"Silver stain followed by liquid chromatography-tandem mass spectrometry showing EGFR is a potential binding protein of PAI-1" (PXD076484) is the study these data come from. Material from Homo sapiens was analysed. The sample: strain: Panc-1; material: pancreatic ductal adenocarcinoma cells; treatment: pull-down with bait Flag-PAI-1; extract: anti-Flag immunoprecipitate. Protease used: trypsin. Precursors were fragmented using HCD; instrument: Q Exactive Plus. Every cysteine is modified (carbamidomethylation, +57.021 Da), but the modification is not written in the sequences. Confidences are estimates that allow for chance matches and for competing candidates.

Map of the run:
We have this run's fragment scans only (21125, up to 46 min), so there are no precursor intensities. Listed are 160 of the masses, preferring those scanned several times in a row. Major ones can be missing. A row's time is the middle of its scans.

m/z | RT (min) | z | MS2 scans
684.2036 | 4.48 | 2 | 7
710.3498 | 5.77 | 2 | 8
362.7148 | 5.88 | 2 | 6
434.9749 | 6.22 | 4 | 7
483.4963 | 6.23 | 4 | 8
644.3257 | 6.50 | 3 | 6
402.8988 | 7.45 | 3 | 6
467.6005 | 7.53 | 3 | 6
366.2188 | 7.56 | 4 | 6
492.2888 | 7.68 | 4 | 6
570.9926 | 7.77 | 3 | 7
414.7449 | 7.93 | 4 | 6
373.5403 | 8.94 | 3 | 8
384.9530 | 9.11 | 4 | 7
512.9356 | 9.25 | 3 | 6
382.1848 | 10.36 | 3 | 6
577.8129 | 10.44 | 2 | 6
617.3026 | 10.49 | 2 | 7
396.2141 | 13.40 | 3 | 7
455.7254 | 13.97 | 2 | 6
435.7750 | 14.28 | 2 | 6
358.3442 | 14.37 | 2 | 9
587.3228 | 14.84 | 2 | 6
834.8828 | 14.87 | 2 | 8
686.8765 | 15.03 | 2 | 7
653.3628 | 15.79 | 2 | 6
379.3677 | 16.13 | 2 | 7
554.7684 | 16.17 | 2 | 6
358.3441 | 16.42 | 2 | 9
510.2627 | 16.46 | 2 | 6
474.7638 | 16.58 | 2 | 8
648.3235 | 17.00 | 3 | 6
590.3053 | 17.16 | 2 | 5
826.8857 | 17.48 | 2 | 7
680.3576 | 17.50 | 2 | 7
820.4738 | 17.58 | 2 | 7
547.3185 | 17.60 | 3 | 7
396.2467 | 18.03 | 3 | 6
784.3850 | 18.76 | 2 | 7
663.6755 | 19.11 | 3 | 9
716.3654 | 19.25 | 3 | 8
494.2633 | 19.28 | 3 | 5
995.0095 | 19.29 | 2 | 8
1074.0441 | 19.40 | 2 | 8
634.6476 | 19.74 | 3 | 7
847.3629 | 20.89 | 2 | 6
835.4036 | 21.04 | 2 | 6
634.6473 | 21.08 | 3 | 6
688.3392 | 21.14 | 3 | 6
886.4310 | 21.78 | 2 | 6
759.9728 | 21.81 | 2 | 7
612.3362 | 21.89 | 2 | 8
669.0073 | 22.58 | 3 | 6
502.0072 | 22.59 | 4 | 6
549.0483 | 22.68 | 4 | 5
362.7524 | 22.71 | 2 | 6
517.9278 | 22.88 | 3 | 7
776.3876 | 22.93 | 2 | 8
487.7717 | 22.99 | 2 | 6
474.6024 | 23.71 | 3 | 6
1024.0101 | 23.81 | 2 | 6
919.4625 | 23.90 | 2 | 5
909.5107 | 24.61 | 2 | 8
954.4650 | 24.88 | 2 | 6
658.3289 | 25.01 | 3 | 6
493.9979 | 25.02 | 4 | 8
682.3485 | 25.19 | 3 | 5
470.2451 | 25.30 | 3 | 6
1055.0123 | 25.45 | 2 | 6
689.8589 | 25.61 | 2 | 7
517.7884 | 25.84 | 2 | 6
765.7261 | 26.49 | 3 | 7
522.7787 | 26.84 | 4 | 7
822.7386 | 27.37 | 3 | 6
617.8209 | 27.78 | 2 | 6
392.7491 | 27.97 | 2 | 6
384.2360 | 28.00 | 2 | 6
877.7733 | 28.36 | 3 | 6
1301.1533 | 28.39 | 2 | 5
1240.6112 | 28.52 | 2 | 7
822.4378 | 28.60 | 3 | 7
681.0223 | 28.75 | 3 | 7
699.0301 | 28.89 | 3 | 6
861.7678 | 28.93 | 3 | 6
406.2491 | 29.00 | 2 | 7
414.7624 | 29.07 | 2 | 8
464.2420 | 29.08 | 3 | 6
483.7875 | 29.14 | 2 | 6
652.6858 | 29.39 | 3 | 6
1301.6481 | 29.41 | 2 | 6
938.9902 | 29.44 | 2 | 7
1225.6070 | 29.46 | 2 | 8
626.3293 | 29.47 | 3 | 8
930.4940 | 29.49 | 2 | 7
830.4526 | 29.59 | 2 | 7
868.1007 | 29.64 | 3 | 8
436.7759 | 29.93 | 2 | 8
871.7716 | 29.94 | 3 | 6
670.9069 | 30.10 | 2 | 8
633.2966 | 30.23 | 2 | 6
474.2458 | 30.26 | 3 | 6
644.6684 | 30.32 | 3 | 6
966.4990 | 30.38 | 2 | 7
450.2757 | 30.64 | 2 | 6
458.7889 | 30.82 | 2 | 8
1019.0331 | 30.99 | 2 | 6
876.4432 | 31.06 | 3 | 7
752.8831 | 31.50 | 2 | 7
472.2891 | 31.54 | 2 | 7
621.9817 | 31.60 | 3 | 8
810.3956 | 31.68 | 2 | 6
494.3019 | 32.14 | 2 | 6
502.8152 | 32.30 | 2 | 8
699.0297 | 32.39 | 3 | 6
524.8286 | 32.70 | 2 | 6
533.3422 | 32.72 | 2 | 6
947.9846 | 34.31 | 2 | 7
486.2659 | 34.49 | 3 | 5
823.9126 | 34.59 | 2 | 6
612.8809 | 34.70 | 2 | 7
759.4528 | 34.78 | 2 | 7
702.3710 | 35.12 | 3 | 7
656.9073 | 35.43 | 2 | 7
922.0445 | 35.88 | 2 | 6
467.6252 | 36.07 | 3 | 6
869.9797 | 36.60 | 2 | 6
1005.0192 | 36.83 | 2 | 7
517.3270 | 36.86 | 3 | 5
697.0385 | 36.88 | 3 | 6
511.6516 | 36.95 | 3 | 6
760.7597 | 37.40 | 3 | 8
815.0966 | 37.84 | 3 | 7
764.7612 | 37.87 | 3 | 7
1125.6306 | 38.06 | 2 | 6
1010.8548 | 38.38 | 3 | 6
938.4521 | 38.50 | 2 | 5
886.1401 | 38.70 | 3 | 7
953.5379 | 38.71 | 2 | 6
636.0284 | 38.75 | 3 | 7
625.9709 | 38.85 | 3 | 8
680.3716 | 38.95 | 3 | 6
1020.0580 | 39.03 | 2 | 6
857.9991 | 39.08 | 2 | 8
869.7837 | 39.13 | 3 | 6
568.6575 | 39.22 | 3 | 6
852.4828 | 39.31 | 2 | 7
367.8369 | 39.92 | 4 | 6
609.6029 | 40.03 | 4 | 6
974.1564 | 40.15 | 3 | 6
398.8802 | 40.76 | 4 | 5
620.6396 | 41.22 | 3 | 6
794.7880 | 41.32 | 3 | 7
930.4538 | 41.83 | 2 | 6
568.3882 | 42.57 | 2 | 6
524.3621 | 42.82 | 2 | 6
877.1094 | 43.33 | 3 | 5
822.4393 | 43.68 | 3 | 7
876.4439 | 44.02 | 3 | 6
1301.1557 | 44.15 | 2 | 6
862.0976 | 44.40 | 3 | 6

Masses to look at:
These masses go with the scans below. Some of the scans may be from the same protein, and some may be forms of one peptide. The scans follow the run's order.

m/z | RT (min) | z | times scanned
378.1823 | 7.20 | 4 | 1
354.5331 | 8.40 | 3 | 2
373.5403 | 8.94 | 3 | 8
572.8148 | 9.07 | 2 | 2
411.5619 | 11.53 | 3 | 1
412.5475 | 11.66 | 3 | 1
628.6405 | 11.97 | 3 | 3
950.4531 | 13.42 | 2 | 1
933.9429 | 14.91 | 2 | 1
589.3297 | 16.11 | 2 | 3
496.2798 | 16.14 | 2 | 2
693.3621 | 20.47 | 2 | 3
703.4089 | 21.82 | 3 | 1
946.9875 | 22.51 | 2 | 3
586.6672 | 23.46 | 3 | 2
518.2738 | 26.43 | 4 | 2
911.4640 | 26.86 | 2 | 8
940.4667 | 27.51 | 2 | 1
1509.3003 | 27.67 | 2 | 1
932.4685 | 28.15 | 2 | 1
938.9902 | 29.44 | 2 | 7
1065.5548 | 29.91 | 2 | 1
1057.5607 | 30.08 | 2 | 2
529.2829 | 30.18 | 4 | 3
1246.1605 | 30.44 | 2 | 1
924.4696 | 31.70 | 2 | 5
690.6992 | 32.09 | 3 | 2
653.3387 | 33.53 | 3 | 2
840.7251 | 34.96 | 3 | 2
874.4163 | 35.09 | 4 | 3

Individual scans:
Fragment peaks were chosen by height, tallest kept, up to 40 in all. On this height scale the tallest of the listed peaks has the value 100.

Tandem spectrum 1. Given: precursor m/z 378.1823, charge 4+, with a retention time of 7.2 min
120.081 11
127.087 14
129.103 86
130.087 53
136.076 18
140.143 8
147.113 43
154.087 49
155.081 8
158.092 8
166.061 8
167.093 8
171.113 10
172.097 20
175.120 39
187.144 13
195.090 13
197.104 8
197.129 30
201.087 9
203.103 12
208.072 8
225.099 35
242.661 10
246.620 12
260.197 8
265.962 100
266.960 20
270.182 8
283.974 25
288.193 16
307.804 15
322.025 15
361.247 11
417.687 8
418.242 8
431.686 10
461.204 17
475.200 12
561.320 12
Possible identities:
#1 SHGTHEYHAETIK - 0.85
Source protein: Pyruvate kinase PKM (PKM, P14618)
Annotated peaks:
y1 147.113
y2 260.197
y3 361.247
y5 561.320
b2 225.099
b8^2 475.200
y1-18 129.103
y1-17 130.087
a2 197.104
imm(Y) 136.076

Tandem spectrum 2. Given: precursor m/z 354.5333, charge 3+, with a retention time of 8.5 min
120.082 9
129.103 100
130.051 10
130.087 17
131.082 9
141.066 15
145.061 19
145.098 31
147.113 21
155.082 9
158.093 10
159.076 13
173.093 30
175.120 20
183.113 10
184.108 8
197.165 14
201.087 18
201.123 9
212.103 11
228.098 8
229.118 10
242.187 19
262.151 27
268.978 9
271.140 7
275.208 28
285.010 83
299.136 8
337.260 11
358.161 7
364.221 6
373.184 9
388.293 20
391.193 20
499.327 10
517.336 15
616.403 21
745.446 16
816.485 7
Possible identities:
#1 SGTAEVELKK - 0.99
Source protein: Pyruvate kinase PKM (PKM, P14618)
Annotated peaks:
y1 147.113
y2 275.208
y3 388.293
y4 517.336
y5 616.403
y6 745.446
y7 816.485
b2 145.061
y1-18 129.103
y1-17 130.087
y4-18 499.327
y6-18^2 364.221
b3-18 228.098
b4-18 299.136
internal EVE 358.161

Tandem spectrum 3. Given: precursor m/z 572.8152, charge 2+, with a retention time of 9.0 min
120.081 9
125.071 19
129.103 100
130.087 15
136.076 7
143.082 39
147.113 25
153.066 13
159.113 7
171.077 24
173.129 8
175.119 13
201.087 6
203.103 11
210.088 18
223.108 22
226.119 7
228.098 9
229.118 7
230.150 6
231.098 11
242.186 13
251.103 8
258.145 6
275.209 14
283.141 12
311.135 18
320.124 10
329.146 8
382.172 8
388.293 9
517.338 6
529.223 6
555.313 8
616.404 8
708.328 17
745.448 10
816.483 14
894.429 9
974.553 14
Against scan 2, the neutral mass is about 83.04 Da heavier. Shared peaks include that scan's y1, y2, y3, y4, y5, y6 and y7. Shifted by that mass: that scan's b2 to 228.098 (b3 here).
Possible identities:
#1 (+26.02)-GSGTAEVELKK - 0.85
Source protein: Pyruvate kinase PKM (PKM, P14618)
Annotated peaks:
y1 147.113
y2 275.209
y3 388.293
y4 517.338
y5 616.404
y6 745.448
y7 816.483
y9 974.553
b2 171.077
b3 228.098
b4 329.146
b6 529.223
y1-18 129.103
y1-17 130.087
b2-18 153.066
b3-18 210.088
b4-18 311.135
b5-18 382.172
a2 143.082
internal AE 201.087
internal EV 229.118
internal LK 242.186

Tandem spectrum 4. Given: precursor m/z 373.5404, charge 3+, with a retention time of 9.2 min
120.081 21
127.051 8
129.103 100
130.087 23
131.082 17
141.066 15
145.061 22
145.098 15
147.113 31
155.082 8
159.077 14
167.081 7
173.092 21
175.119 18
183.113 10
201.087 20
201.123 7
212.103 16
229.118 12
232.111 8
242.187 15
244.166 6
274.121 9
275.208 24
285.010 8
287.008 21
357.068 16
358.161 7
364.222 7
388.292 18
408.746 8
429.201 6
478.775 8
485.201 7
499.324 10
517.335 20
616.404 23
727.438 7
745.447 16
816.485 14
Against scan 3, this peptide measures about 26.02 Da lighter. Recurring here: scan 3's y1, y2, y3, y4, y5, y6 and y7. Moved by the same mass: scan 3's b2 to 145.061.
Possible identities:
#1 GSGTAEVELKK - 0.99
Source protein: Pyruvate kinase PKM (PKM, P14618)
Annotated peaks:
y1 147.113
y2 275.208
y3 388.292
y4 517.335
y5 616.404
y6 745.447
y7 816.485
y7^2 408.746
b2 145.061
y1-18 129.103
y1-17 130.087
y4-18 499.324
y6-18 727.438
y6-18^2 364.222
y9-18^2 478.775
b2-18 127.051
b6-18 485.201
internal EVE 358.161
internal AEVE 429.201

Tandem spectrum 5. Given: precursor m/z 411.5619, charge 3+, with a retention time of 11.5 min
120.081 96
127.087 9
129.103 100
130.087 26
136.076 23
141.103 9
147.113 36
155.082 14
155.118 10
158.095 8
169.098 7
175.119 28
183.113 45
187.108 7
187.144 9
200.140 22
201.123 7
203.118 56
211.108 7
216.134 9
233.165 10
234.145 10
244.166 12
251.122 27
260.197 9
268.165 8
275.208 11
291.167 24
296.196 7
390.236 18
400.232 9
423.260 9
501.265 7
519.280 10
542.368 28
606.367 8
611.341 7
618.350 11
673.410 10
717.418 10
Possible identities:
#1 NICKVVEVGSK - 0.99
Source protein: Pyruvate kinase PKM (PKM, P14618)
Annotated peaks:
y1 147.113
y2 234.145
y3 291.167
y4 390.236
y5 519.280
y6 618.350
y7 717.418
y8^2 423.260
y1-18 129.103
y1-17 130.087
y2-18 216.134
y4-17^2 187.108
y5-18 501.265
b2-17 211.108
a2 200.140

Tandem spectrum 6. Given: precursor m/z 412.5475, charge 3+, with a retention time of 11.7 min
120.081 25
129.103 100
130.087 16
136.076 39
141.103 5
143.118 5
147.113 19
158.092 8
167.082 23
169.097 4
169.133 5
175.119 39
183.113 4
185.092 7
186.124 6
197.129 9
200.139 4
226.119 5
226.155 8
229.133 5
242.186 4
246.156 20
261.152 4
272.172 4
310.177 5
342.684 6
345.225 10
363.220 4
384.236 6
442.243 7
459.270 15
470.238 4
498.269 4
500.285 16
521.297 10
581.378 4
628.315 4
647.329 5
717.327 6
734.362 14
Possible identities:
#1 EMIKSGMNVAR - 0.99
Source protein: Pyruvate kinase PKM (PKM, P14618)
Annotated peaks:
y1 175.119
y2 246.156
y3 345.225
y4 459.270
y6 647.329
y7 734.362
y1-17 158.092
y2-17 229.133
y4-17 442.243
b6-18 628.315

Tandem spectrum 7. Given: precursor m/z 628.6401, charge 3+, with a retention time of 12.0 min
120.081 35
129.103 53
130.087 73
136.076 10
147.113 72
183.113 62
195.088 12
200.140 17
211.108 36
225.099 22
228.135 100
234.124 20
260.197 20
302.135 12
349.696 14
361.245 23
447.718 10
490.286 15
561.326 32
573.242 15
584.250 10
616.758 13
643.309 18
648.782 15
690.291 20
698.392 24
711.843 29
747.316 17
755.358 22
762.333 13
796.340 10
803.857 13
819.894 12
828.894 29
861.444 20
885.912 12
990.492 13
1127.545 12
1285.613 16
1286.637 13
Compared with scan 1, this peptide measures about 374.20 Da heavier. Shared peaks include scan 1's y1, y2, y3 and y5.
Possible identities:
#1 LNFSHGTHEYHAETIK - 0.99
Source protein: Pyruvate kinase PKM (PKM, P14618)
Annotated peaks:
y1 147.113
y2 260.197
y3 361.245
y4 490.286
y5 561.326
y6 698.392
y6^2 349.696
y7 861.444
y8 990.492
y9 1127.545
y11 1285.613
y11^2 643.309
y12^2 711.843
y13^2 755.358
y14^2 828.894
y15^2 885.912
b2 228.135
b8^2 447.718
b13^2 762.333
y1-18 129.103
y1-17 130.087
y14-18^2 819.894
b2-17 211.108
b14-18^2 803.857
a2 200.140
internal HG 195.088
internal SH 225.099
internal AET 302.135
imm(F) 120.081
imm(Y) 136.076

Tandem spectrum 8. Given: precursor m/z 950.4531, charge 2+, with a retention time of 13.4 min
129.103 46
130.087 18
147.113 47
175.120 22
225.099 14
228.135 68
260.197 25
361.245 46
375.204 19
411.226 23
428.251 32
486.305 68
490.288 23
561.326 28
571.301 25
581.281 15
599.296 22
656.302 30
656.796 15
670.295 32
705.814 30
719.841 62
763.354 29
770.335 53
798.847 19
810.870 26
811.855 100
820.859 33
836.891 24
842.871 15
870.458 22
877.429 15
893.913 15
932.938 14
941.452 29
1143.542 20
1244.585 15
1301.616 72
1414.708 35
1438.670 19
Relative to scan 7, the neutral mass is about 15.99 Da heavier. The peaks in common include scan 7's b2, y1, y2, y3, y4 and y5. Shifted by that mass, divided by the ion's charge: that scan's b13^2 to 770.335, y9 to 1143.542, y11 to 1301.616, y12^2 to 719.841, y13^2 to 763.354.
Possible identities:
#1 LNFSHGTHEYH(+15.99)AETIK - 0.65
#2 LNFSHGTH(+15.99)EYHAETIK - 0.10
Source protein: Pyruvate kinase PKM (PKM, P14618), if the peptide is right
Annotated peaks (first sequence):
y1 147.113
y2 260.197
y3 361.245
y4 490.288
y5 561.326
y9 1143.542
y10 1244.585
y11 1301.616
y12 1438.670
y12^2 719.841
y13^2 763.354
y14^2 836.891
y15^2 893.913
b2 228.135
b3 375.204
b5 599.296
b11^2 670.295
b12^2 705.814
b13^2 770.335
b14^2 820.859
y1-18 129.103
y1-17 130.087
b5-18 581.281
b14-18^2 811.855
a5 571.301
parent-18^2 941.452
internal SH 225.099

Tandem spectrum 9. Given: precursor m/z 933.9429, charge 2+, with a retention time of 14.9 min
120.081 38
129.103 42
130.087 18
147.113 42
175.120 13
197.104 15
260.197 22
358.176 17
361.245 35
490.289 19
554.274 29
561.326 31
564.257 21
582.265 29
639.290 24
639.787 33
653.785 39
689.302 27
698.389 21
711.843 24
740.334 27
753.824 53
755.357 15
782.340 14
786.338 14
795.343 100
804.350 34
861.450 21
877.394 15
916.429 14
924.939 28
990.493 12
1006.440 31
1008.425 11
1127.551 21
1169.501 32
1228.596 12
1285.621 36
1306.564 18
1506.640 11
Relative to scan 7, this peptide measures about 17.03 Da lighter. Shared peaks include that scan's y5, y6, y7, y8, y9, y11, y12^2 and y13^2. Moved by the same mass, divided by the ion's charge: that scan's b13^2 to 753.824.
Possible identities:
#1 LN(-17.03)FSHGTHEYHAETIK - 0.70
Source protein: Pyruvate kinase PKM (PKM, P14618), if the peptide is right
Annotated peaks:
y1 147.113
y2 260.197
y3 361.245
y4 490.289
y5 561.326
y6 698.389
y7 861.450
y8 990.493
y9 1127.551
y10 1228.596
y11 1285.621
y12^2 711.843
y13^2 755.357
b3 358.176
b5 582.265
b6 639.290
b7 740.334
b8 877.394
b9 1006.440
b10 1169.501
b11 1306.564
b11^2 653.785
b12^2 689.302
b13 1506.640
b13^2 753.824
b14^2 804.350
y1-18 129.103
y1-17 130.087
b5-18 564.257
b14-18^2 795.343
a5 554.274
parent-18^2 924.939
imm(F) 120.081

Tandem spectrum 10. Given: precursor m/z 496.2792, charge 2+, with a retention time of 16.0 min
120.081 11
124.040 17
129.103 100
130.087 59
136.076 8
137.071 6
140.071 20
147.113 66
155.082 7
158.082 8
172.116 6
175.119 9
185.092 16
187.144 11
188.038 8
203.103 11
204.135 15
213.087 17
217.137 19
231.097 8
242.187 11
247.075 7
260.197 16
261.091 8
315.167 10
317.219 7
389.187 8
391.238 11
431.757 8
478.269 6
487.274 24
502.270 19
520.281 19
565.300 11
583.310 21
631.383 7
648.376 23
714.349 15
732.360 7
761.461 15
Possible identities:
#1 ETLKEMIK - 0.99
Source protein: Pyruvate kinase PKM (PKM, P14618)
Annotated peaks:
y1 147.113
y2 260.197
y3 391.238
y4 520.281
y5 648.376
y6 761.461
y7^2 431.757
b2 231.097
b6 732.360
y1-18 129.103
y1-17 130.087
y2-18 242.187
y4-18 502.270
b2-18 213.087
b5-18 583.310
b6-18 714.349
a2 203.103
parent-18^2 487.274
internal EM 261.091
internal KEM 389.187

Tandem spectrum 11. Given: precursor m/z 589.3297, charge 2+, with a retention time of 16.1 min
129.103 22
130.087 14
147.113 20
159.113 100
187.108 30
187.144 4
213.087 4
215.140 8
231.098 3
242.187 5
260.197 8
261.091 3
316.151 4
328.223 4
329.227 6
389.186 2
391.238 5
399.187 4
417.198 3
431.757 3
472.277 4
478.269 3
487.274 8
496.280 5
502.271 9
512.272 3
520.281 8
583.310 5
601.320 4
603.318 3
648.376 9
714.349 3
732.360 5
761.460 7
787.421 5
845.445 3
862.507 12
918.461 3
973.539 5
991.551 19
Against scan 10, this peptide measures about 186.10 Da heavier. Shared peaks include scan 10's y1, y2, y3, y4, y5, y6 and y7^2. Moved by the same mass: that scan's b2 to 417.198 (b4 here), b6 to 918.461 (b8 here).
Possible identities:
#1 SVETLKEMIK - 0.99
Source protein: Pyruvate kinase PKM (PKM, P14618)
Annotated peaks:
y1 147.113
y2 260.197
y3 391.238
y4 520.281
y5 648.376
y6 761.460
y7 862.507
y7^2 431.757
y8 991.551
y8^2 496.280
b2 187.108
b3 316.151
b4 417.198
b7 787.421
b8 918.461
y1-18 129.103
y1-17 130.087
y2-18 242.187
y4-18 502.271
y8-18 973.539
y8-18^2 487.274
b4-18 399.187
b5-18 512.272
a2 159.113
internal TL-28 187.144
internal ET-18 213.087
internal TL 215.140
internal ET 231.098
internal EM 261.091
internal KEM 389.186
internal ETLK 472.277

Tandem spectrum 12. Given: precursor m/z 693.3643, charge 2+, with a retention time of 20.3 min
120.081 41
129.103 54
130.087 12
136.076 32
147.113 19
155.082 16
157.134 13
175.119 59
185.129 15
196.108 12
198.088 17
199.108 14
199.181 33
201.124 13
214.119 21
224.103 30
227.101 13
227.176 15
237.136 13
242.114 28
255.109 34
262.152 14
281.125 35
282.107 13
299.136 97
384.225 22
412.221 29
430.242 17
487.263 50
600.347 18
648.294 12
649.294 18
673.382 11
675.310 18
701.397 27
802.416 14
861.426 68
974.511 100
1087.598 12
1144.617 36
Possible identities:
#1 (+26.02)-NTGIICTIGPASR - 0.85
Source protein: Pyruvate kinase PKM (PKM, P14618)
Annotated peaks:
y1 175.119
y2 262.152
y4 430.242
y5 487.263
y6 600.347
y7 701.397
y8 861.426
y9 974.511
y10 1087.598
y11 1144.617
b2 242.114
b3 299.136
b4 412.221
b2-18 224.103
b3-18 281.125
b3-17 282.107
a2 214.119
a4 384.225
internal GP 155.082
internal II-28 199.181
internal II 227.176

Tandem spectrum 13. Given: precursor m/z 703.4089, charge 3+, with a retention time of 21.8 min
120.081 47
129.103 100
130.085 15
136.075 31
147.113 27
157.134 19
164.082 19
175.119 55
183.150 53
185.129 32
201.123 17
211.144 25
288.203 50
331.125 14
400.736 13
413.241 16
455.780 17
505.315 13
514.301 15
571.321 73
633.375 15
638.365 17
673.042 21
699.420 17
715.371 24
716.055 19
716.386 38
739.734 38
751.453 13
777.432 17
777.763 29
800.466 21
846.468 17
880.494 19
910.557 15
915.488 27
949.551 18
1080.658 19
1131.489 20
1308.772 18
Possible identities:
#1 PILYRPVAVALDTKGPEIR - 0.90
Source protein: Pyruvate kinase PKM (PKM, P14618)
Annotated peaks:
y1 175.119
y2 288.203
y4 514.301
y5 571.321
y6 699.420
y7 800.466
y7^2 400.736
y8 915.488
y17^2 949.551
b2 211.144
b8 910.557
b8^2 455.780
b9^2 505.315
b10 1080.658
b12 1308.772
a2 183.150
internal AL-28 157.134
internal AL 185.129
imm(Y) 136.075

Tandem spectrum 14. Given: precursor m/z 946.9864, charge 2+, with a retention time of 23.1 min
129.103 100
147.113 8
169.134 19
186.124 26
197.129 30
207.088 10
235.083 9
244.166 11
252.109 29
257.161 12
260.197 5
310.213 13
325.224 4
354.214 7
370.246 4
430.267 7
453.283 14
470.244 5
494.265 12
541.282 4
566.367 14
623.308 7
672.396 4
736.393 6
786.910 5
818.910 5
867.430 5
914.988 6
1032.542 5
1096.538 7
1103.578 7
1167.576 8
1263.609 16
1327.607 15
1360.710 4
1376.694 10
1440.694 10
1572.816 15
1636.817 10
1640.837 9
Possible identities:
#1 AGKPVICATQMLESM(+15.99)IK - 0.99
Source protein: Pyruvate kinase PKM (PKM, P14618)
Annotated peaks:
y1 147.113
y2 260.197
y4 494.265
y5 623.308
y6 736.393
y7 867.430
y9 1096.538
y10 1167.576
y11 1327.607
y12 1440.694
y14 1636.817
y14^2 818.910
b3 257.161
b4 354.214
b5 453.283
b6 566.367
y1-18 129.103
y4-64 430.267
y6-64 672.396
y9-64 1032.542
y10-64 1103.578
y11-64 1263.609
y12-64 1376.694
y14-64 1572.816
y14-64^2 786.910
parent-64^2 914.988
internal PVI 310.213
internal KPV 325.224
internal PVIC 470.244
internal PVICA 541.282

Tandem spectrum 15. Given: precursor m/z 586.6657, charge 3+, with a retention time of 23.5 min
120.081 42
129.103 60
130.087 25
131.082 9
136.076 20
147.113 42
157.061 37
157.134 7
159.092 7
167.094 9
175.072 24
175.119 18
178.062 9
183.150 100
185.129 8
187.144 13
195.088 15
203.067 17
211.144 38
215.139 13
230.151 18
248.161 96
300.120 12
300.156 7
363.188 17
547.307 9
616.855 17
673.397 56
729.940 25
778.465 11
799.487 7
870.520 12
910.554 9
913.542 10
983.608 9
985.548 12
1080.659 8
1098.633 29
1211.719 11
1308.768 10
Possible identities:
#1 SDPILYRPVAVALDTK - 0.99
Source protein: Pyruvate kinase PKM (PKM, P14618)
Annotated peaks:
y1 147.113
y2 248.161
y3 363.188
y5 547.307
y9 913.542
y11^2 616.855
y12^2 673.397
y13^2 729.940
y14^2 778.465
b2 203.067
b3 300.120
y1-18 129.103
y1-17 130.087
y2-18 230.151
a2 175.072
internal AL-28 157.134
internal PI-28 183.150
internal AL 185.129
internal PI 211.144
internal ALD 300.156
imm(Y) 136.076

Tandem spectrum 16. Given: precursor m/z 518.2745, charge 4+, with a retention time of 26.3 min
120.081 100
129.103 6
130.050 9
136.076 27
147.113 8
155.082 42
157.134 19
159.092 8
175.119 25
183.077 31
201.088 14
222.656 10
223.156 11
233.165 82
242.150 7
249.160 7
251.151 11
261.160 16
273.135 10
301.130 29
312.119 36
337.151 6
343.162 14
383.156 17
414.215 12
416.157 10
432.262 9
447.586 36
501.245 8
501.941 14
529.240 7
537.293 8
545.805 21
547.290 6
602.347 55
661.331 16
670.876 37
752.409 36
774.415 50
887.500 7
Possible identities:
#1 EAE(-18.01)AAIYHLQLFEELRR - 0.55
Source protein: Pyruvate kinase PKM (PKM, P14618), if the peptide is right
Annotated peaks:
y1 175.119
y3^2 222.656
y8^2 545.805
y9^2 602.347
y10^2 670.876
y10^3 447.586
y11^2 752.409
y11^3 501.941
b2 201.088
b3 312.119
b4 383.156
y8-17^2 537.293
b2-18 183.077
internal HL-28 223.156
internal LF-28 233.165
internal LQ 242.150
internal HL 251.151
internal LF 261.160
internal YH-28 273.135
internal YH 301.130
internal IYH 414.215
imm(F) 120.081
imm(Y) 136.076

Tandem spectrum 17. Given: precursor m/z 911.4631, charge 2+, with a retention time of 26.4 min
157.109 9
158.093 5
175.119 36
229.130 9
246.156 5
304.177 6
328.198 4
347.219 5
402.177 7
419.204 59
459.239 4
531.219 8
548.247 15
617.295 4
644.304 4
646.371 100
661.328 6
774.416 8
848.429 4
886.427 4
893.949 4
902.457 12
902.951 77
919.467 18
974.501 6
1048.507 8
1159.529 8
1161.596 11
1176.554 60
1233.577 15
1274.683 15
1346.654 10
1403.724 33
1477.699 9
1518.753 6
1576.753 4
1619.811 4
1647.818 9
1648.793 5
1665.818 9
Possible identities:
#1 RFDEILEASDGIMVAR - 0.99
Source protein: Pyruvate kinase PKM (PKM, P14618)
Annotated peaks:
y1 175.119
y2 246.156
y6 646.371
y8 848.429
y9 919.467
y10 1048.507
y11 1161.596
y12 1274.683
y13 1403.724
y14 1518.753
y15 1665.818
b2 304.177
b3 419.204
b4 548.247
b5 661.328
b6 774.416
b8 974.501
b10 1176.554
b11 1233.577
b11^2 617.295
b12 1346.654
b13 1477.699
b15 1647.818
y1-18 157.109
y1-17 158.093
y2-17 229.130
y3-17 328.198
y4-17 459.239
y15-17 1648.793
b3-17 402.177
b4-17 531.219
b5-17 644.304
b7-17 886.427
b10-17 1159.529
a15 1619.811
parent-18^2 902.457
parent-17^2 902.951

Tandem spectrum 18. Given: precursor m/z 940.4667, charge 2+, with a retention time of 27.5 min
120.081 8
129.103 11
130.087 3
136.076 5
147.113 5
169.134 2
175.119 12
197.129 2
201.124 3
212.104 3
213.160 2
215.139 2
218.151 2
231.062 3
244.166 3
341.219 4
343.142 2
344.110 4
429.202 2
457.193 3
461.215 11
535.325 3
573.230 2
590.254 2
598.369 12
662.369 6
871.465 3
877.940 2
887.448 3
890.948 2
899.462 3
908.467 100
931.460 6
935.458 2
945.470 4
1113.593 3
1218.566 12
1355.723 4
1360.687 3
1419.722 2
Possible identities:
#1 (+42.01)-RFDEILEASDGIM(+15.99)VAR - 0.35
Source protein: Pyruvate kinase PKM (PKM, P14618), if the peptide is right
Annotated peaks:
y1 175.119
y6 662.369
y9 935.458
y13 1419.722
b3 461.215
b4 590.254
b7 945.470
b10 1218.566
y6-64 598.369
y9-64 871.465
y11-64 1113.593
y13-64 1355.723
b4-17 573.230
parent-64^2 908.467
parent-18^2 931.460
imm(F) 120.081

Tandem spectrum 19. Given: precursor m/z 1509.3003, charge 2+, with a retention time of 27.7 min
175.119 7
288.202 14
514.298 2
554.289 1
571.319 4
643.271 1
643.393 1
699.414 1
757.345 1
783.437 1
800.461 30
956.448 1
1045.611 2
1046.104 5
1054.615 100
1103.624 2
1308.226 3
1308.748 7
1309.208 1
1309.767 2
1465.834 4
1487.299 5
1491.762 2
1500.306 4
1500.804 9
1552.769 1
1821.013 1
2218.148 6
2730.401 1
Against scan 13, this peptide measures about 909.38 Da heavier. Shared peaks include scan 13's y1, y2, y4, y5, y6 and y7. Shifted by that mass: that scan's b12 to 2218.148 (b21 here).
Possible identities:
#1 TATESFASDPILYRPVAVALDTKGPEIR - 0.90
Source protein: Pyruvate kinase PKM (PKM, P14618)
Annotated peaks:
y1 175.119
y2 288.202
y4 514.298
y5 571.319
y6 699.414
y7 800.461
y14 1465.834
y19^2 1054.615
b14 1552.769
b21 2218.148
b26 2730.401
y5-17 554.289
y7-17 783.437
y19-18^2 1045.611
y19-17^2 1046.104
y20-17^2 1103.624
parent-18^2 1500.306
internal PILYR 643.393
parent-18^2 M+1 1500.804

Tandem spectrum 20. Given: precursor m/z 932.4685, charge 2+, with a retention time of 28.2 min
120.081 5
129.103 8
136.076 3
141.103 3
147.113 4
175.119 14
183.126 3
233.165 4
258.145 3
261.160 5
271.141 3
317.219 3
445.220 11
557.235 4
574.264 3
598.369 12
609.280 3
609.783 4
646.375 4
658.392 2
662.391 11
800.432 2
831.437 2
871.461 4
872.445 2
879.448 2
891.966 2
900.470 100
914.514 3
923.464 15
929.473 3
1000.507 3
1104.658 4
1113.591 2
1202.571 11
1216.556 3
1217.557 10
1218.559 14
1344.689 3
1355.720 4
Possible identities:
#1 (+26.02)-RFDEILEASDGIM(+15.99)VAR - 0.80
Source protein: Pyruvate kinase PKM (PKM, P14618), if the peptide is right
Annotated peaks:
y1 175.119
b1 183.126
b3 445.220
b4 574.264
b6 800.432
b7 929.473
b8 1000.507
b10 1202.571
y6-64 598.369
y9-64 871.461
y11-64 1113.591
y13-64 1355.720
b4-17 557.235
parent-64^2 900.470
parent-18^2 923.464
imm(F) 120.081

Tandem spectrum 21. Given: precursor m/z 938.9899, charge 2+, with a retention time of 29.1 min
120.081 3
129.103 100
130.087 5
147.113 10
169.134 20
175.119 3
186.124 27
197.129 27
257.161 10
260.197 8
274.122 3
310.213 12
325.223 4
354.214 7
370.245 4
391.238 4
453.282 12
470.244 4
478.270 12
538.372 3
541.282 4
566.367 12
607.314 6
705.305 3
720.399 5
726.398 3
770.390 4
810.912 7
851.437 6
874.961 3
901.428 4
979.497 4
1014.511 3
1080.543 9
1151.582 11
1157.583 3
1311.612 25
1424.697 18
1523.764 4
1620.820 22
Relative to scan 14, the neutral mass is about 15.99 Da lighter. Recurring here: that scan's b3, b4, b5, b6, y1 and y2. Moved by the same mass: scan 14's y4 to 478.270, y5 to 607.314, y6 to 720.399, y7 to 851.437, y9 to 1080.543.
Possible identities:
#1 AGKPVICATQMLESMIK - 0.99
Source protein: Pyruvate kinase PKM (PKM, P14618)
Annotated peaks:
y1 147.113
y2 260.197
y3 391.238
y4 478.270
y5 607.314
y6 720.399
y7 851.437
y8 979.497
y9 1080.543
y10 1151.582
y11 1311.612
y12 1424.697
y13 1523.764
y14 1620.820
y14^2 810.912
y15^2 874.961
b3 257.161
b4 354.214
b5 453.282
b6 566.367
b7 726.398
b11 1157.583
y1-18 129.103
y1-17 130.087
a6 538.372
internal PV-28 169.134
internal GK 186.124
internal PV 197.129
internal IC 274.122
internal PVI 310.213
internal KPV 325.223
internal PVIC 470.244
internal PVICA 541.282

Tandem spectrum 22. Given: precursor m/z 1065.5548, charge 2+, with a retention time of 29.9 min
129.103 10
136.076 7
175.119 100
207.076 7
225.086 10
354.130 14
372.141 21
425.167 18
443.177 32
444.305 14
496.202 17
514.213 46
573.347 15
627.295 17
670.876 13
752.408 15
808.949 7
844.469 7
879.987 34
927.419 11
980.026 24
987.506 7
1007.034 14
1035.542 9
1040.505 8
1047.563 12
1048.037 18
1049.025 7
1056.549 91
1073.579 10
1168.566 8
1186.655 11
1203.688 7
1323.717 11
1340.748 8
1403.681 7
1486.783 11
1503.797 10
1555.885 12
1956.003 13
Possible identities:
#1 (+42.01)-EAEAAIYHLQLFEELRR - 0.65
Source protein: Pyruvate kinase PKM (PKM, P14618), if the peptide is right
Annotated peaks:
y1 175.119
y3 444.305
y4 573.347
y9 1203.688
y10 1340.748
y10^2 670.876
y11 1503.797
y11^2 752.408
y12^2 808.949
y13^2 844.469
y14^2 879.987
y16^2 980.026
b3 372.141
b4 443.177
b5 514.213
b6 627.295
b8 927.419
b9 1040.505
b10 1168.566
b16 1956.003
y8-17 1073.579
y9-17 1186.655
y10-17 1323.717
y11-17 1486.783
b2-18 225.086
b3-18 354.130
b4-18 425.167
b5-18 496.202
parent-18^2 1056.549
imm(Y) 136.076

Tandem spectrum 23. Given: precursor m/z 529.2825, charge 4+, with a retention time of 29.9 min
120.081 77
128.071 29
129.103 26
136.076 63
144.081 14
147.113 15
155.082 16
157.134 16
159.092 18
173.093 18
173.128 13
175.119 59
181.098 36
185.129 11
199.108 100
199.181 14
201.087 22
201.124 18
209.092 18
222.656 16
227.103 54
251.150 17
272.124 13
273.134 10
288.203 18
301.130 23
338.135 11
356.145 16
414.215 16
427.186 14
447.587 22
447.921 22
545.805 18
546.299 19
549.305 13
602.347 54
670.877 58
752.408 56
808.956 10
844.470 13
Possible identities:
#1 (+26.02)-EAEAAIYHLQLFEELRR - 0.85
Source protein: Pyruvate kinase PKM (PKM, P14618)
Annotated peaks:
y1 175.119
y3^2 222.656
y8^2 545.805
y9^2 602.347
y10^2 670.877
y10^3 447.587
y11^2 752.408
y12^2 808.956
y13^2 844.470
b2 227.103
b3 356.145
b4 427.186
b2-18 209.092
b3-18 338.135
a1 128.071
a2 199.108
internal AI-28 157.134
internal AE-28 173.093
internal AI 185.129
internal AE 201.087
internal HL 251.150
internal AEA 272.124
internal YH-28 273.134
internal YH 301.130
internal IYH 414.215
imm(F) 120.081
imm(Y) 136.076
y10^3 M+1 447.921

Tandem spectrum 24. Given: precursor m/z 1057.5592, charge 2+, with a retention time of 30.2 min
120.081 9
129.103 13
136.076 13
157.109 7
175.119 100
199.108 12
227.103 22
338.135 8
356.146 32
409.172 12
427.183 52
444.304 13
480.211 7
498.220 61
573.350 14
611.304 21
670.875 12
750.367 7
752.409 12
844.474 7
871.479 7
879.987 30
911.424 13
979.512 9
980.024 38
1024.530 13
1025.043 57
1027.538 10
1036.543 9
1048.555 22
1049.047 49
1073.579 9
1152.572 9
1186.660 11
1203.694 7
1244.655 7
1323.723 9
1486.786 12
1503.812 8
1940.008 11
Same neutral mass as scan 23, at another charge and at about the same time. Recurring here: scan 23's b2, b3, b4, y1, y10^2, y11^2 and y13^2.
Possible identities:
#1 (+26.02)-EAEAAIYHLQLFEELRR - 0.90
Source protein: Pyruvate kinase PKM (PKM, P14618)
Annotated peaks:
y1 175.119
y3 444.304
y4 573.350
y9 1203.694
y10^2 670.875
y11 1503.812
y11^2 752.409
y13^2 844.474
y14^2 879.987
y16^2 980.024
b2 227.103
b3 356.146
b4 427.183
b5 498.220
b6 611.304
b8 911.424
b10 1152.572
b16 1940.008
y1-18 157.109
y8-17 1073.579
y9-17 1186.660
y10-17 1323.723
y11-17 1486.786
y14-17^2 871.479
b3-18 338.135
b4-18 409.172
b5-18 480.211
a2 199.108
parent-18^2 1048.555
parent-17^2 1049.047
imm(F) 120.081
imm(Y) 136.076

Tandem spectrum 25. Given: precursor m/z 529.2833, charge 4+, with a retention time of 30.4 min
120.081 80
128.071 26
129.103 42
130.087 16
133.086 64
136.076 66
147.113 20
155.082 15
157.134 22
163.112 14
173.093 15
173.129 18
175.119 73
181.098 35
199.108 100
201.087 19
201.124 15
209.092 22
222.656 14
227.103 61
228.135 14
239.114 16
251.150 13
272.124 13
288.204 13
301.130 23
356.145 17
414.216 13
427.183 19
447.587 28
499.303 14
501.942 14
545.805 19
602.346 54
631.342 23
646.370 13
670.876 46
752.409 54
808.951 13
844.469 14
The same neutral mass as scan 24, at another charge and at about the same time. Recurring here: scan 24's b2, b3, b4, y1, y10^2, y11^2 and y13^2.
Possible identities:
#1 (+26.02)-EAEAAIYHLQLFEELRR - 0.85
Source protein: Pyruvate kinase PKM (PKM, P14618)
Annotated peaks:
y1 175.119
y3^2 222.656
y8^2 545.805
y9^2 602.346
y10^2 670.876
y10^3 447.587
y11^2 752.409
y11^3 501.942
y12^2 808.951
y13^2 844.469
b2 227.103
b3 356.145
b4 427.183
b2-18 209.092
a1 128.071
a2 199.108
internal AE-28 173.093
internal AE 201.087
internal HL 251.150
internal AEA 272.124
internal YH 301.130
internal IYH 414.216
imm(F) 120.081
imm(Y) 136.076

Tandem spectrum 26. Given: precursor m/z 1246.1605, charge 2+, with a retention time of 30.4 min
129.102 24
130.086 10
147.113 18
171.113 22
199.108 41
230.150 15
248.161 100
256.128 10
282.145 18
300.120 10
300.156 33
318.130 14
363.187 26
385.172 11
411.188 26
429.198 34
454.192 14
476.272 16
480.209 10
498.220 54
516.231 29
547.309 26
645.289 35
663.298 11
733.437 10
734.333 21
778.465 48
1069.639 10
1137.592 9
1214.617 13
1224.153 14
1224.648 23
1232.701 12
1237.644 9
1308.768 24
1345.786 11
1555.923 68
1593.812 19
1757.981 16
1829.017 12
Relative to scan 15, the neutral mass is about 733.33 Da heavier. Recurring here: scan 15's y1, y2, y3, y5 and y14^2.
Possible identities:
#1 (+26.02)-TATESFASDPILYRPVAVALDTK - 0.90
Source protein: Pyruvate kinase PKM (PKM, P14618)
Annotated peaks:
y1 147.113
y2 248.161
y3 363.187
y4 476.272
y5 547.309
y10 1069.639
y11 1232.701
y12 1345.786
y14 1555.923
y14^2 778.465
y16 1757.981
y17 1829.017
b2 199.108
b3 300.156
b4 429.198
b5 516.231
b6 663.298
b7 734.333
y1-18 129.102
y1-17 130.086
y2-18 230.150
b3-18 282.145
b4-18 411.188
b5-18 498.220
b6-18 645.289
a2 171.113
parent-17^2 1237.644
internal SDP 300.120
internal TES 318.130

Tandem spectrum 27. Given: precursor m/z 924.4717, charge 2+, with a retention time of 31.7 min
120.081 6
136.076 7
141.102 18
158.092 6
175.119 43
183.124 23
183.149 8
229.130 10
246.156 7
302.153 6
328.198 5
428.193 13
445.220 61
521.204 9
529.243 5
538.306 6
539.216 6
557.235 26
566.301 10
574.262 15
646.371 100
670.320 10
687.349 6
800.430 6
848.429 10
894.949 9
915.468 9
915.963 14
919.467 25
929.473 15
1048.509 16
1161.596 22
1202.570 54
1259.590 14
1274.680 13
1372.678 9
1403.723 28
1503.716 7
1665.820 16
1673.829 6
Compared with scan 17, the neutral mass is about 26.02 Da heavier. Recurring here: scan 17's y6, y8, y9, y10, y11, y12, y13 and y15. Shifted by that mass: scan 17's b3 to 445.220, b4 to 574.262, b5 to 687.349, b6 to 800.430, b10 to 1202.570.
Possible identities:
#1 (+26.02)-RFDEILEASDGIMVAR - 0.90
Source protein: Pyruvate kinase PKM (PKM, P14618)
Annotated peaks:
y1 175.119
y2 246.156
y6 646.371
y8 848.429
y9 919.467
y10 1048.509
y11 1161.596
y12 1274.680
y13 1403.723
y15 1665.820
b1 183.124
b3 445.220
b4 574.262
b5 687.349
b6 800.430
b7 929.473
b10 1202.570
b11 1259.590
b12 1372.678
b13 1503.716
b15 1673.829
y1-17 158.092
y2-17 229.130
y3-17 328.198
b3-17 428.193
b4-17 557.235
b5-17 670.320
parent-18^2 915.468
parent-17^2 915.963
internal GIM 302.153
imm(F) 120.081

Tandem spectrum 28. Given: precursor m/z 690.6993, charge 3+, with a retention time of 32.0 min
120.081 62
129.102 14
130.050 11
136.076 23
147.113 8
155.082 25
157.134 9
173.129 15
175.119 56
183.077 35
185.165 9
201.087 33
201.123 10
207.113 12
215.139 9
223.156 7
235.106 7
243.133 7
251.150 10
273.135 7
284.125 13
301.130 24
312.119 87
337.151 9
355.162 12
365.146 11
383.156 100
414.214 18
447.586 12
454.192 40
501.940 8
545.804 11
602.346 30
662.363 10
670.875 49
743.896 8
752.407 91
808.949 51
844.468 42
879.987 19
Relative to scan 23, the neutral mass is about 44.02 Da lighter. The peaks in common include that scan's y1, y8^2, y9^2, y10^2, y11^2, y12^2 and y13^2. Shifted by that mass: scan 23's b3 to 312.119, b4 to 383.156.
Possible identities:
#1 EAE(-18.01)AAIYHLQLFEELRR - 0.85
Source protein: Pyruvate kinase PKM (PKM, P14618)
Annotated peaks:
y1 175.119
y8^2 545.804
y9^2 602.346
y10^2 670.875
y11^2 752.407
y12^2 808.949
y13^2 844.468
y14^2 879.987
b2 201.087
b3 312.119
b4 383.156
b5 454.192
y10-17^2 662.363
y11-17^2 743.896
b2-18 183.077
b4-18 365.146
a3 284.125
a4 355.162
internal EL-28 215.139
internal HL-28 223.156
internal EL 243.133
internal HL 251.150
internal YH-28 273.135
internal YH 301.130
internal IYH 414.214
imm(F) 120.081
imm(Y) 136.076

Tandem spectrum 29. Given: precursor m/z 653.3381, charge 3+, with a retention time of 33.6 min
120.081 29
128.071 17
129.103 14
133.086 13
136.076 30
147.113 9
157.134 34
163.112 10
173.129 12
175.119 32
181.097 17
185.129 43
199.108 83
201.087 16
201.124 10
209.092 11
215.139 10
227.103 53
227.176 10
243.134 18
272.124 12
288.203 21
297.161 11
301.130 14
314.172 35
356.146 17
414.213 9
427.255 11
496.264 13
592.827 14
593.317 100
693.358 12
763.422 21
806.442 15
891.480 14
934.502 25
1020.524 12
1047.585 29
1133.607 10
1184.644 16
Compared with scan 23, the neutral mass is about 156.11 Da lighter. Recurring here: that scan's b2, b3 and y1. Shifted by that mass, divided by the ion's charge: that scan's y10^2 to 592.827 (y9^2 here).
Possible identities:
#1 (+26.02)-EAEAAIYHLQLFEELR - 0.90
Source protein: Pyruvate kinase PKM (PKM, P14618)
Annotated peaks:
y1 175.119
y2 288.203
y5 693.358
y6 806.442
y7 934.502
y8 1047.585
y9 1184.644
y9^2 592.827
b2 227.103
b3 356.146
b2-18 209.092
a1 128.071
a2 199.108
internal AI-28 157.134
internal AI 185.129
internal AE 201.087
internal EL-28 215.139
internal EL 243.134
internal AEA 272.124
internal YH 301.130
internal IYH 414.213
imm(F) 120.081
imm(Y) 136.076

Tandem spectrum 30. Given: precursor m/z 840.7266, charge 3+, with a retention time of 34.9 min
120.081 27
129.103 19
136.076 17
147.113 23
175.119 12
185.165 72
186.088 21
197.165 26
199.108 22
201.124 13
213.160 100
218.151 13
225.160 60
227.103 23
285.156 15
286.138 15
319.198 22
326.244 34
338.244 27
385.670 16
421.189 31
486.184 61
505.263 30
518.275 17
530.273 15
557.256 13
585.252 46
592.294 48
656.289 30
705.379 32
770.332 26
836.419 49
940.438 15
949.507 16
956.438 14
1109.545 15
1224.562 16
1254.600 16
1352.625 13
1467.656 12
Possible identities:
#1 (+26.02)-AEGSDVANAVLDGADCIMLSGETAK - 0.85
Source protein: Pyruvate kinase PKM (PKM, P14618)
Annotated peaks:
y1 147.113
y2 218.151
y3 319.198
y5 505.263
y6 592.294
y7 705.379
y8 836.419
y9 949.507
y11 1224.562
y13 1352.625
y14 1467.656
b2 227.103
b5 486.184
b6 585.252
b7 656.289
b8 770.332
b10 940.438
y1-18 129.103
y2-17 201.124
a2 199.108
a6 557.256
internal VL-28 185.165
internal AN 186.088
internal VL 213.160
internal VAN 285.156
internal DVA 286.138

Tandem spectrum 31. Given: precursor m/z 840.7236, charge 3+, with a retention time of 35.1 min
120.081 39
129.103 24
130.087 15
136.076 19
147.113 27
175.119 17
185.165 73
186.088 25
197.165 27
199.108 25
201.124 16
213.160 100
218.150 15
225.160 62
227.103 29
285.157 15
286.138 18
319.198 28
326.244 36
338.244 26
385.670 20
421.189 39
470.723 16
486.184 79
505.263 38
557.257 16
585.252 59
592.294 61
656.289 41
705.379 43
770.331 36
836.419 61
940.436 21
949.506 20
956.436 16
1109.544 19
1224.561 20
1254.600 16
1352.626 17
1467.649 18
Same precursor as scan 30 and at about the same time. Recurring here: that scan's y5, y6, y7, y8, y9, y11, y13 and y14.
Possible identities:
#1 (+26.02)-AEGSDVANAVLDGADCIMLSGETAK - 0.75
Source protein: Pyruvate kinase PKM (PKM, P14618), if the peptide is right
Annotated peaks:
y1 147.113
y2 218.150
y3 319.198
y5 505.263
y6 592.294
y7 705.379
y8 836.419
y9 949.506
y10 1109.544
y11 1224.561
y13 1352.626
y14 1467.649
b2 227.103
b5 486.184
b6 585.252
b7 656.289
b8 770.331
b10 940.436
y1-18 129.103
y1-17 130.087
y2-17 201.124
a2 199.108
a6 557.257
internal VL-28 185.165
internal AN 186.088
internal VL 213.160
internal VAN 285.157
internal DVA 286.138

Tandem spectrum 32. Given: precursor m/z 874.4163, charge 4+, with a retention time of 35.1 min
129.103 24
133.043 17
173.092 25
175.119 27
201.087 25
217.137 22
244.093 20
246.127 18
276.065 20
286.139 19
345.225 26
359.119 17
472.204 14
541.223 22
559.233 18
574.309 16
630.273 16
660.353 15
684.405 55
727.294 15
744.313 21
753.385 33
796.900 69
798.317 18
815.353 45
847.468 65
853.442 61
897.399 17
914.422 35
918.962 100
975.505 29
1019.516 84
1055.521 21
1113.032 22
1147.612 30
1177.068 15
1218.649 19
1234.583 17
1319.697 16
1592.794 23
Possible identities:
#1 AEGSDVANAVLDGADCIMLSGETAKGDYPLEAVR - 0.99
Source protein: Pyruvate kinase PKM (PKM, P14618)
Annotated peaks:
y1 175.119
y3 345.225
y6 684.405
y7 847.468
y9 1019.516
y10 1147.612
y10^2 574.309
y11 1218.649
y12 1319.697
y12^2 660.353
y14^2 753.385
y15 1592.794
y15^2 796.900
y16^2 853.442
y17^2 918.962
y18^2 975.505
y19^2 1055.521
y20^2 1113.032
y22^2 1177.068
y23^2 1234.583
b2 201.087
b6 559.233
b7 630.273
b8 744.313
b9 815.353
b10 914.422
b6-18 541.223
b8-17 727.294
b10-17 897.399
a2 173.092
internal DGA 244.093
internal DC 276.065
internal DVA 286.139
internal DGAD 359.119
imm(C(cam)) 133.043

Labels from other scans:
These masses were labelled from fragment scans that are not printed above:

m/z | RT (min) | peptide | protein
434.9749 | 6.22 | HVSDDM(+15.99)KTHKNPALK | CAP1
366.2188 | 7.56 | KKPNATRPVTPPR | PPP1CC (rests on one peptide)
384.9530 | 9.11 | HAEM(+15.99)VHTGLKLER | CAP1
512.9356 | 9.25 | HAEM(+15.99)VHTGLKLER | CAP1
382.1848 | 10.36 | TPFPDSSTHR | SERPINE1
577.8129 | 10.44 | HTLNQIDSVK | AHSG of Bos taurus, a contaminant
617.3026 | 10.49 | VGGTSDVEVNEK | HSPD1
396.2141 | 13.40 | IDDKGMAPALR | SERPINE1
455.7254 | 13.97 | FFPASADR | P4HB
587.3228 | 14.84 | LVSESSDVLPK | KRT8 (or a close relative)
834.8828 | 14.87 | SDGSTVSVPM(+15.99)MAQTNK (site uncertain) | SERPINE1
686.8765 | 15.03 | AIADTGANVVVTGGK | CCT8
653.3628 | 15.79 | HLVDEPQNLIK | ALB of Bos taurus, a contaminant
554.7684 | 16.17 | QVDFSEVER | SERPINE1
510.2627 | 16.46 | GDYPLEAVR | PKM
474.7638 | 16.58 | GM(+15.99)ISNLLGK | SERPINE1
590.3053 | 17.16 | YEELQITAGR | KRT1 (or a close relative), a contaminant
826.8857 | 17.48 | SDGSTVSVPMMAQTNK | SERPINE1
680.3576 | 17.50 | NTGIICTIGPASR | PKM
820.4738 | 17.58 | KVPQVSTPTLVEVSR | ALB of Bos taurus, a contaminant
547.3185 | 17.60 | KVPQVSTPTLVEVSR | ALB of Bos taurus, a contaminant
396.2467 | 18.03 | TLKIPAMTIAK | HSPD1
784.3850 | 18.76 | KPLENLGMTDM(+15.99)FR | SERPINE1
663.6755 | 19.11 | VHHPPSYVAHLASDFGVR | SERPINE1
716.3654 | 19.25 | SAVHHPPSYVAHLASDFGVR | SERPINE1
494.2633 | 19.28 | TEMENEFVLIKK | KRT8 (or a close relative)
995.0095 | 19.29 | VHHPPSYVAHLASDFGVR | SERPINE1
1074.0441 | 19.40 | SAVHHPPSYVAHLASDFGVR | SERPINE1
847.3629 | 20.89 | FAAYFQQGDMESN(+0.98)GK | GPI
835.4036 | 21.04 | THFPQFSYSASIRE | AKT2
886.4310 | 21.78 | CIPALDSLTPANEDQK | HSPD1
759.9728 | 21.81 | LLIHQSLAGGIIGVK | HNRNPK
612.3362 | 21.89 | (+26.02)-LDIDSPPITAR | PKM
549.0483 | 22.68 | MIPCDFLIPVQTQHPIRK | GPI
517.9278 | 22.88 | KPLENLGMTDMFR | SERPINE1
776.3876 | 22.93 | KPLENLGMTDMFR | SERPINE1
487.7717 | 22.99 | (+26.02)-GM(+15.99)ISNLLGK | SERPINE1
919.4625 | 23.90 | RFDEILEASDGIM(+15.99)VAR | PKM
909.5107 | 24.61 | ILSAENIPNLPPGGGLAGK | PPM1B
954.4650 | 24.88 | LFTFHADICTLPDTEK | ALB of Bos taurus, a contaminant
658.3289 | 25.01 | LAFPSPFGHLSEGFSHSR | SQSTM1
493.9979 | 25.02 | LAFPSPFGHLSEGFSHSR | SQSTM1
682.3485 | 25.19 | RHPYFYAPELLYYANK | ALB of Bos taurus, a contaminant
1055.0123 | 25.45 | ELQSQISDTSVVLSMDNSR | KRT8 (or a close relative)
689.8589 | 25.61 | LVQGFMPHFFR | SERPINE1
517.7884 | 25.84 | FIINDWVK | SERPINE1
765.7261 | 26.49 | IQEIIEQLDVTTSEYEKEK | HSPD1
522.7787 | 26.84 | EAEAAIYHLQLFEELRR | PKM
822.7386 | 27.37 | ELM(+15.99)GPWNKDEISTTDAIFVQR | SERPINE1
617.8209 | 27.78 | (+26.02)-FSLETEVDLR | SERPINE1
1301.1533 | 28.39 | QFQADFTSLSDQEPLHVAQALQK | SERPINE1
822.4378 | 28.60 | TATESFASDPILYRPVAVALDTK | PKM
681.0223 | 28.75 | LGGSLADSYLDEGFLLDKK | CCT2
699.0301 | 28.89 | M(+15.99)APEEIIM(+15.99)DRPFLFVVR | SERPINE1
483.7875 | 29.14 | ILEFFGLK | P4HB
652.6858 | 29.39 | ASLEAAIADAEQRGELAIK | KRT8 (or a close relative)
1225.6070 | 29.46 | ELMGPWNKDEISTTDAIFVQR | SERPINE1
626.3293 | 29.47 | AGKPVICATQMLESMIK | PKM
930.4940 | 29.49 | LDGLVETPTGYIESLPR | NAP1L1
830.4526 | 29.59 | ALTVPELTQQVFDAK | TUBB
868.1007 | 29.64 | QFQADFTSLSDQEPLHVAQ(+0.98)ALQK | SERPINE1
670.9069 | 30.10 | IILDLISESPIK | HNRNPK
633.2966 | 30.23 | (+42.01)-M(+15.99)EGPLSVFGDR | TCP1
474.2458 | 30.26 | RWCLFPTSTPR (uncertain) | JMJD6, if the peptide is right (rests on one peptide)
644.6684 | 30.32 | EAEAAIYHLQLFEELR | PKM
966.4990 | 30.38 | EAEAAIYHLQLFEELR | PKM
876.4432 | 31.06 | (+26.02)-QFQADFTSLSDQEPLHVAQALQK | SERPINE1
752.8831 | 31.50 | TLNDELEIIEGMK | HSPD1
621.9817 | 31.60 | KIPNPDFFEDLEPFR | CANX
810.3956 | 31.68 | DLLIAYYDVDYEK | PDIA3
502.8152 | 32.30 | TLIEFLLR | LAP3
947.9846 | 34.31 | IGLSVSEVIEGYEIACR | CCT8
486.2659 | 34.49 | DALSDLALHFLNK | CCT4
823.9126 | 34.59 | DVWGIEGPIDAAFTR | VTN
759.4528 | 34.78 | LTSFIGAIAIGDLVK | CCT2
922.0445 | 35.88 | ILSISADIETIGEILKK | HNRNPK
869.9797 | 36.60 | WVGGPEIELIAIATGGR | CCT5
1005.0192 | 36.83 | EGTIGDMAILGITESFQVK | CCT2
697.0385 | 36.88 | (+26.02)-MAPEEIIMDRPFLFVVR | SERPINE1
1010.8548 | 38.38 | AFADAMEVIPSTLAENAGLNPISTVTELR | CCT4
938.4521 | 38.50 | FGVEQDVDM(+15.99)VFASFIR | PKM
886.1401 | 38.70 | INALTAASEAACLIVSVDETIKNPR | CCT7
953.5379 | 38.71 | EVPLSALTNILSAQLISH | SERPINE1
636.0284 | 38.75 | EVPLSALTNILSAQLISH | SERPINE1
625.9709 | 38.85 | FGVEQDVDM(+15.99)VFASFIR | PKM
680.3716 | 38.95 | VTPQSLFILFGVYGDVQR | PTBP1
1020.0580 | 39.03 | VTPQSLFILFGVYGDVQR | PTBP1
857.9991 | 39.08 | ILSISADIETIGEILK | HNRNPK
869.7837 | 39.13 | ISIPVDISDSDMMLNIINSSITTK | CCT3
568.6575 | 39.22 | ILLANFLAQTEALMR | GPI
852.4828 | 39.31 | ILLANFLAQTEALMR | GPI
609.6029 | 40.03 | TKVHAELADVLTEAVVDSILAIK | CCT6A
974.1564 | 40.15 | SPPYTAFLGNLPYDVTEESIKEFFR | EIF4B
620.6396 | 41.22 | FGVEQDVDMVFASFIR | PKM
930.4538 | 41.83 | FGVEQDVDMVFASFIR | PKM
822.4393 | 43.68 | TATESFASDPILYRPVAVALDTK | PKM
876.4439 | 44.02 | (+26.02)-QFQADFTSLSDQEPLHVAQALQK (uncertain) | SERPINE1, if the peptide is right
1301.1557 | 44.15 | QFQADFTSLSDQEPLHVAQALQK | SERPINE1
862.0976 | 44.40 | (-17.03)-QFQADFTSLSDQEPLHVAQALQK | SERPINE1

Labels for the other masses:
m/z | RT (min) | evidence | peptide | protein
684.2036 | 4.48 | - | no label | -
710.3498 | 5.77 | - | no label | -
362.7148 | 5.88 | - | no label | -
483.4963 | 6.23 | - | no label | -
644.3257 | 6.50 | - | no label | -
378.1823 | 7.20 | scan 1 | SHGTHEYHAETIK | PKM
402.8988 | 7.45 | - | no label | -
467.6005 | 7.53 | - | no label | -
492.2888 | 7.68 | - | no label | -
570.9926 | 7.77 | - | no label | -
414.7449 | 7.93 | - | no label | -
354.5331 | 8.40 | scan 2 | SGTAEVELKK | PKM
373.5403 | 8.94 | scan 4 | GSGTAEVELKK | PKM
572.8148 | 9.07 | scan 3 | (+26.02)-GSGTAEVELKK | PKM
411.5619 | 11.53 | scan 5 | NICKVVEVGSK | PKM
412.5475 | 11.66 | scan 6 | EMIKSGMNVAR | PKM
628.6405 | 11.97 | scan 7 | LNFSHGTHEYHAETIK | PKM
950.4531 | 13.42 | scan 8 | LNFSHGTHEYH(+15.99)AETIK (uncertain) | PKM, if the peptide is right
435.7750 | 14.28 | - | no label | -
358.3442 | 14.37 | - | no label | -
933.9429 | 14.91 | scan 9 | LN(-17.03)FSHGTHEYHAETIK (uncertain) | PKM, if the peptide is right
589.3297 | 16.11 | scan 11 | SVETLKEMIK | PKM
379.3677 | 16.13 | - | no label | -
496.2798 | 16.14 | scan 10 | ETLKEMIK | PKM
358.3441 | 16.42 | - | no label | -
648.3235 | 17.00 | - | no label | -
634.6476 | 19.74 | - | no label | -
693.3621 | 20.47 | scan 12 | (+26.02)-NTGIICTIGPASR | PKM
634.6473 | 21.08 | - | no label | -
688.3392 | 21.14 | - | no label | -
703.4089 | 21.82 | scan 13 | PILYRPVAVALDTKGPEIR | PKM
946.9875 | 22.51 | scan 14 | AGKPVICATQMLESM(+15.99)IK | PKM
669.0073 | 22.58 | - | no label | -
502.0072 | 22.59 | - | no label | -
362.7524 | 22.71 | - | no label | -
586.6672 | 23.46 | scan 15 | SDPILYRPVAVALDTK | PKM
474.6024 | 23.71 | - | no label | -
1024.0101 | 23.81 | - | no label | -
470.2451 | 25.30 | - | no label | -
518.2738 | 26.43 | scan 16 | EAE(-18.01)AAIYHLQLFEELRR (uncertain) | PKM, if the peptide is right
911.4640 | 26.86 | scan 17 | RFDEILEASDGIMVAR | PKM
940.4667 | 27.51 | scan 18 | (+42.01)-RFDEILEASDGIM(+15.99)VAR (only a guess) | PKM, if the peptide is right
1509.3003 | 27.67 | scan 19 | TATESFASDPILYRPVAVALDTKGPEIR | PKM
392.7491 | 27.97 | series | probably a PEG-type polymer or detergent, in a series 44.026 Da apart in neutral mass | -
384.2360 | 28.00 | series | probably a PEG-type polymer or detergent, in a series 44.026 Da apart in neutral mass | -
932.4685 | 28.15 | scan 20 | (+26.02)-RFDEILEASDGIM(+15.99)VAR (uncertain) | PKM, if the peptide is right
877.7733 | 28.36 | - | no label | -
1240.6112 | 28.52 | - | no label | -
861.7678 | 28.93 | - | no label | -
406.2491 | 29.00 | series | probably a PEG-type polymer or detergent, in a series 44.026 Da apart in neutral mass | -
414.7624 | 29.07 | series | probably a PEG-type polymer or detergent, in a series 44.026 Da apart in neutral mass | -
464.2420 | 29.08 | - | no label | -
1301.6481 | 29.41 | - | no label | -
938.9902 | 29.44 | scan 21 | AGKPVICATQMLESMIK | PKM
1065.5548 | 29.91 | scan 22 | (+42.01)-EAEAAIYHLQLFEELRR (uncertain) | PKM, if the peptide is right
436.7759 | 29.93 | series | probably a PEG-type polymer or detergent, in a series 44.026 Da apart in neutral mass | -
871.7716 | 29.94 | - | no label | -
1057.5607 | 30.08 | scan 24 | (+26.02)-EAEAAIYHLQLFEELRR | PKM
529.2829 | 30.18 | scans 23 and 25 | (+26.02)-EAEAAIYHLQLFEELRR | PKM
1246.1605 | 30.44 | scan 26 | (+26.02)-TATESFASDPILYRPVAVALDTK | PKM
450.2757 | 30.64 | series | probably a PEG-type polymer or detergent, in a series 44.026 Da apart in neutral mass | -
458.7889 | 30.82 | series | probably a PEG-type polymer or detergent, in a series 44.026 Da apart in neutral mass | -
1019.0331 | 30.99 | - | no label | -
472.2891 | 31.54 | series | probably a PEG-type polymer or detergent, in a series 44.026 Da apart in neutral mass | -
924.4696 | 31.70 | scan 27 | (+26.02)-RFDEILEASDGIMVAR | PKM
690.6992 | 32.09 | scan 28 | EAE(-18.01)AAIYHLQLFEELRR | PKM
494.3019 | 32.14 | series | probably a PEG-type polymer or detergent, in a series 44.026 Da apart in neutral mass | -
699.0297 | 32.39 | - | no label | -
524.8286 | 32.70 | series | probably a PEG-type polymer or detergent, in a series 44.026 Da apart in neutral mass | -
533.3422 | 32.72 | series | probably a PEG-type polymer or detergent, in a series 44.026 Da apart in neutral mass | -
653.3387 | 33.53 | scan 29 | (+26.02)-EAEAAIYHLQLFEELR | PKM
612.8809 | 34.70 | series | probably a PEG-type polymer or detergent, in a series 44.026 Da apart in neutral mass | -
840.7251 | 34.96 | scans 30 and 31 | (+26.02)-AEGSDVANAVLDGADCIMLSGETAK | PKM
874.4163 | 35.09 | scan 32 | AEGSDVANAVLDGADCIMLSGETAKGDYPLEAVR | PKM
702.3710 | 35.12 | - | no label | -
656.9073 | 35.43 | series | probably a PEG-type polymer or detergent, in a series 44.026 Da apart in neutral mass | -
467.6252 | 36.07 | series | probably a PEG-type polymer or detergent, in a series 44.026 Da apart in neutral mass | -
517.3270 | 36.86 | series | probably a PEG-type polymer or detergent, in a series 44.026 Da apart in neutral mass | -
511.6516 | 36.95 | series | probably a PEG-type polymer or detergent, in a series 44.026 Da apart in neutral mass | -
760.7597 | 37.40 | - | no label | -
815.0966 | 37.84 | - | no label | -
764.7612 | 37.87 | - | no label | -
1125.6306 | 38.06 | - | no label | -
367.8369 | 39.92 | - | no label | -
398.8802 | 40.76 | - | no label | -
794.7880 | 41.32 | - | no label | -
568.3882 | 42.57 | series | probably a PEG-type polymer or detergent, in a series 44.026 Da apart in neutral mass | -
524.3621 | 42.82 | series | probably a PEG-type polymer or detergent, in a series 44.026 Da apart in neutral mass | -
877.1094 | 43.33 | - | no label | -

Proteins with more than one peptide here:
- Scans 1, 2, 3, 4, 5, 6, 7, 10, 11, 12, 13, 14, 15, 17, 19, 21, 23, 24, 25, 26, 27, 28, 29, 30 and 32: 19 peptides of Pyruvate kinase PKM (PKM, P14618). These scans cover residues 44-89, 93-120, 126-136, 163-173, 279-294, 320-336, 343-376 and 384-400 of its 531 residues. Scans 8, 9, 16, 18, 20, 22 and 31 may belong here too.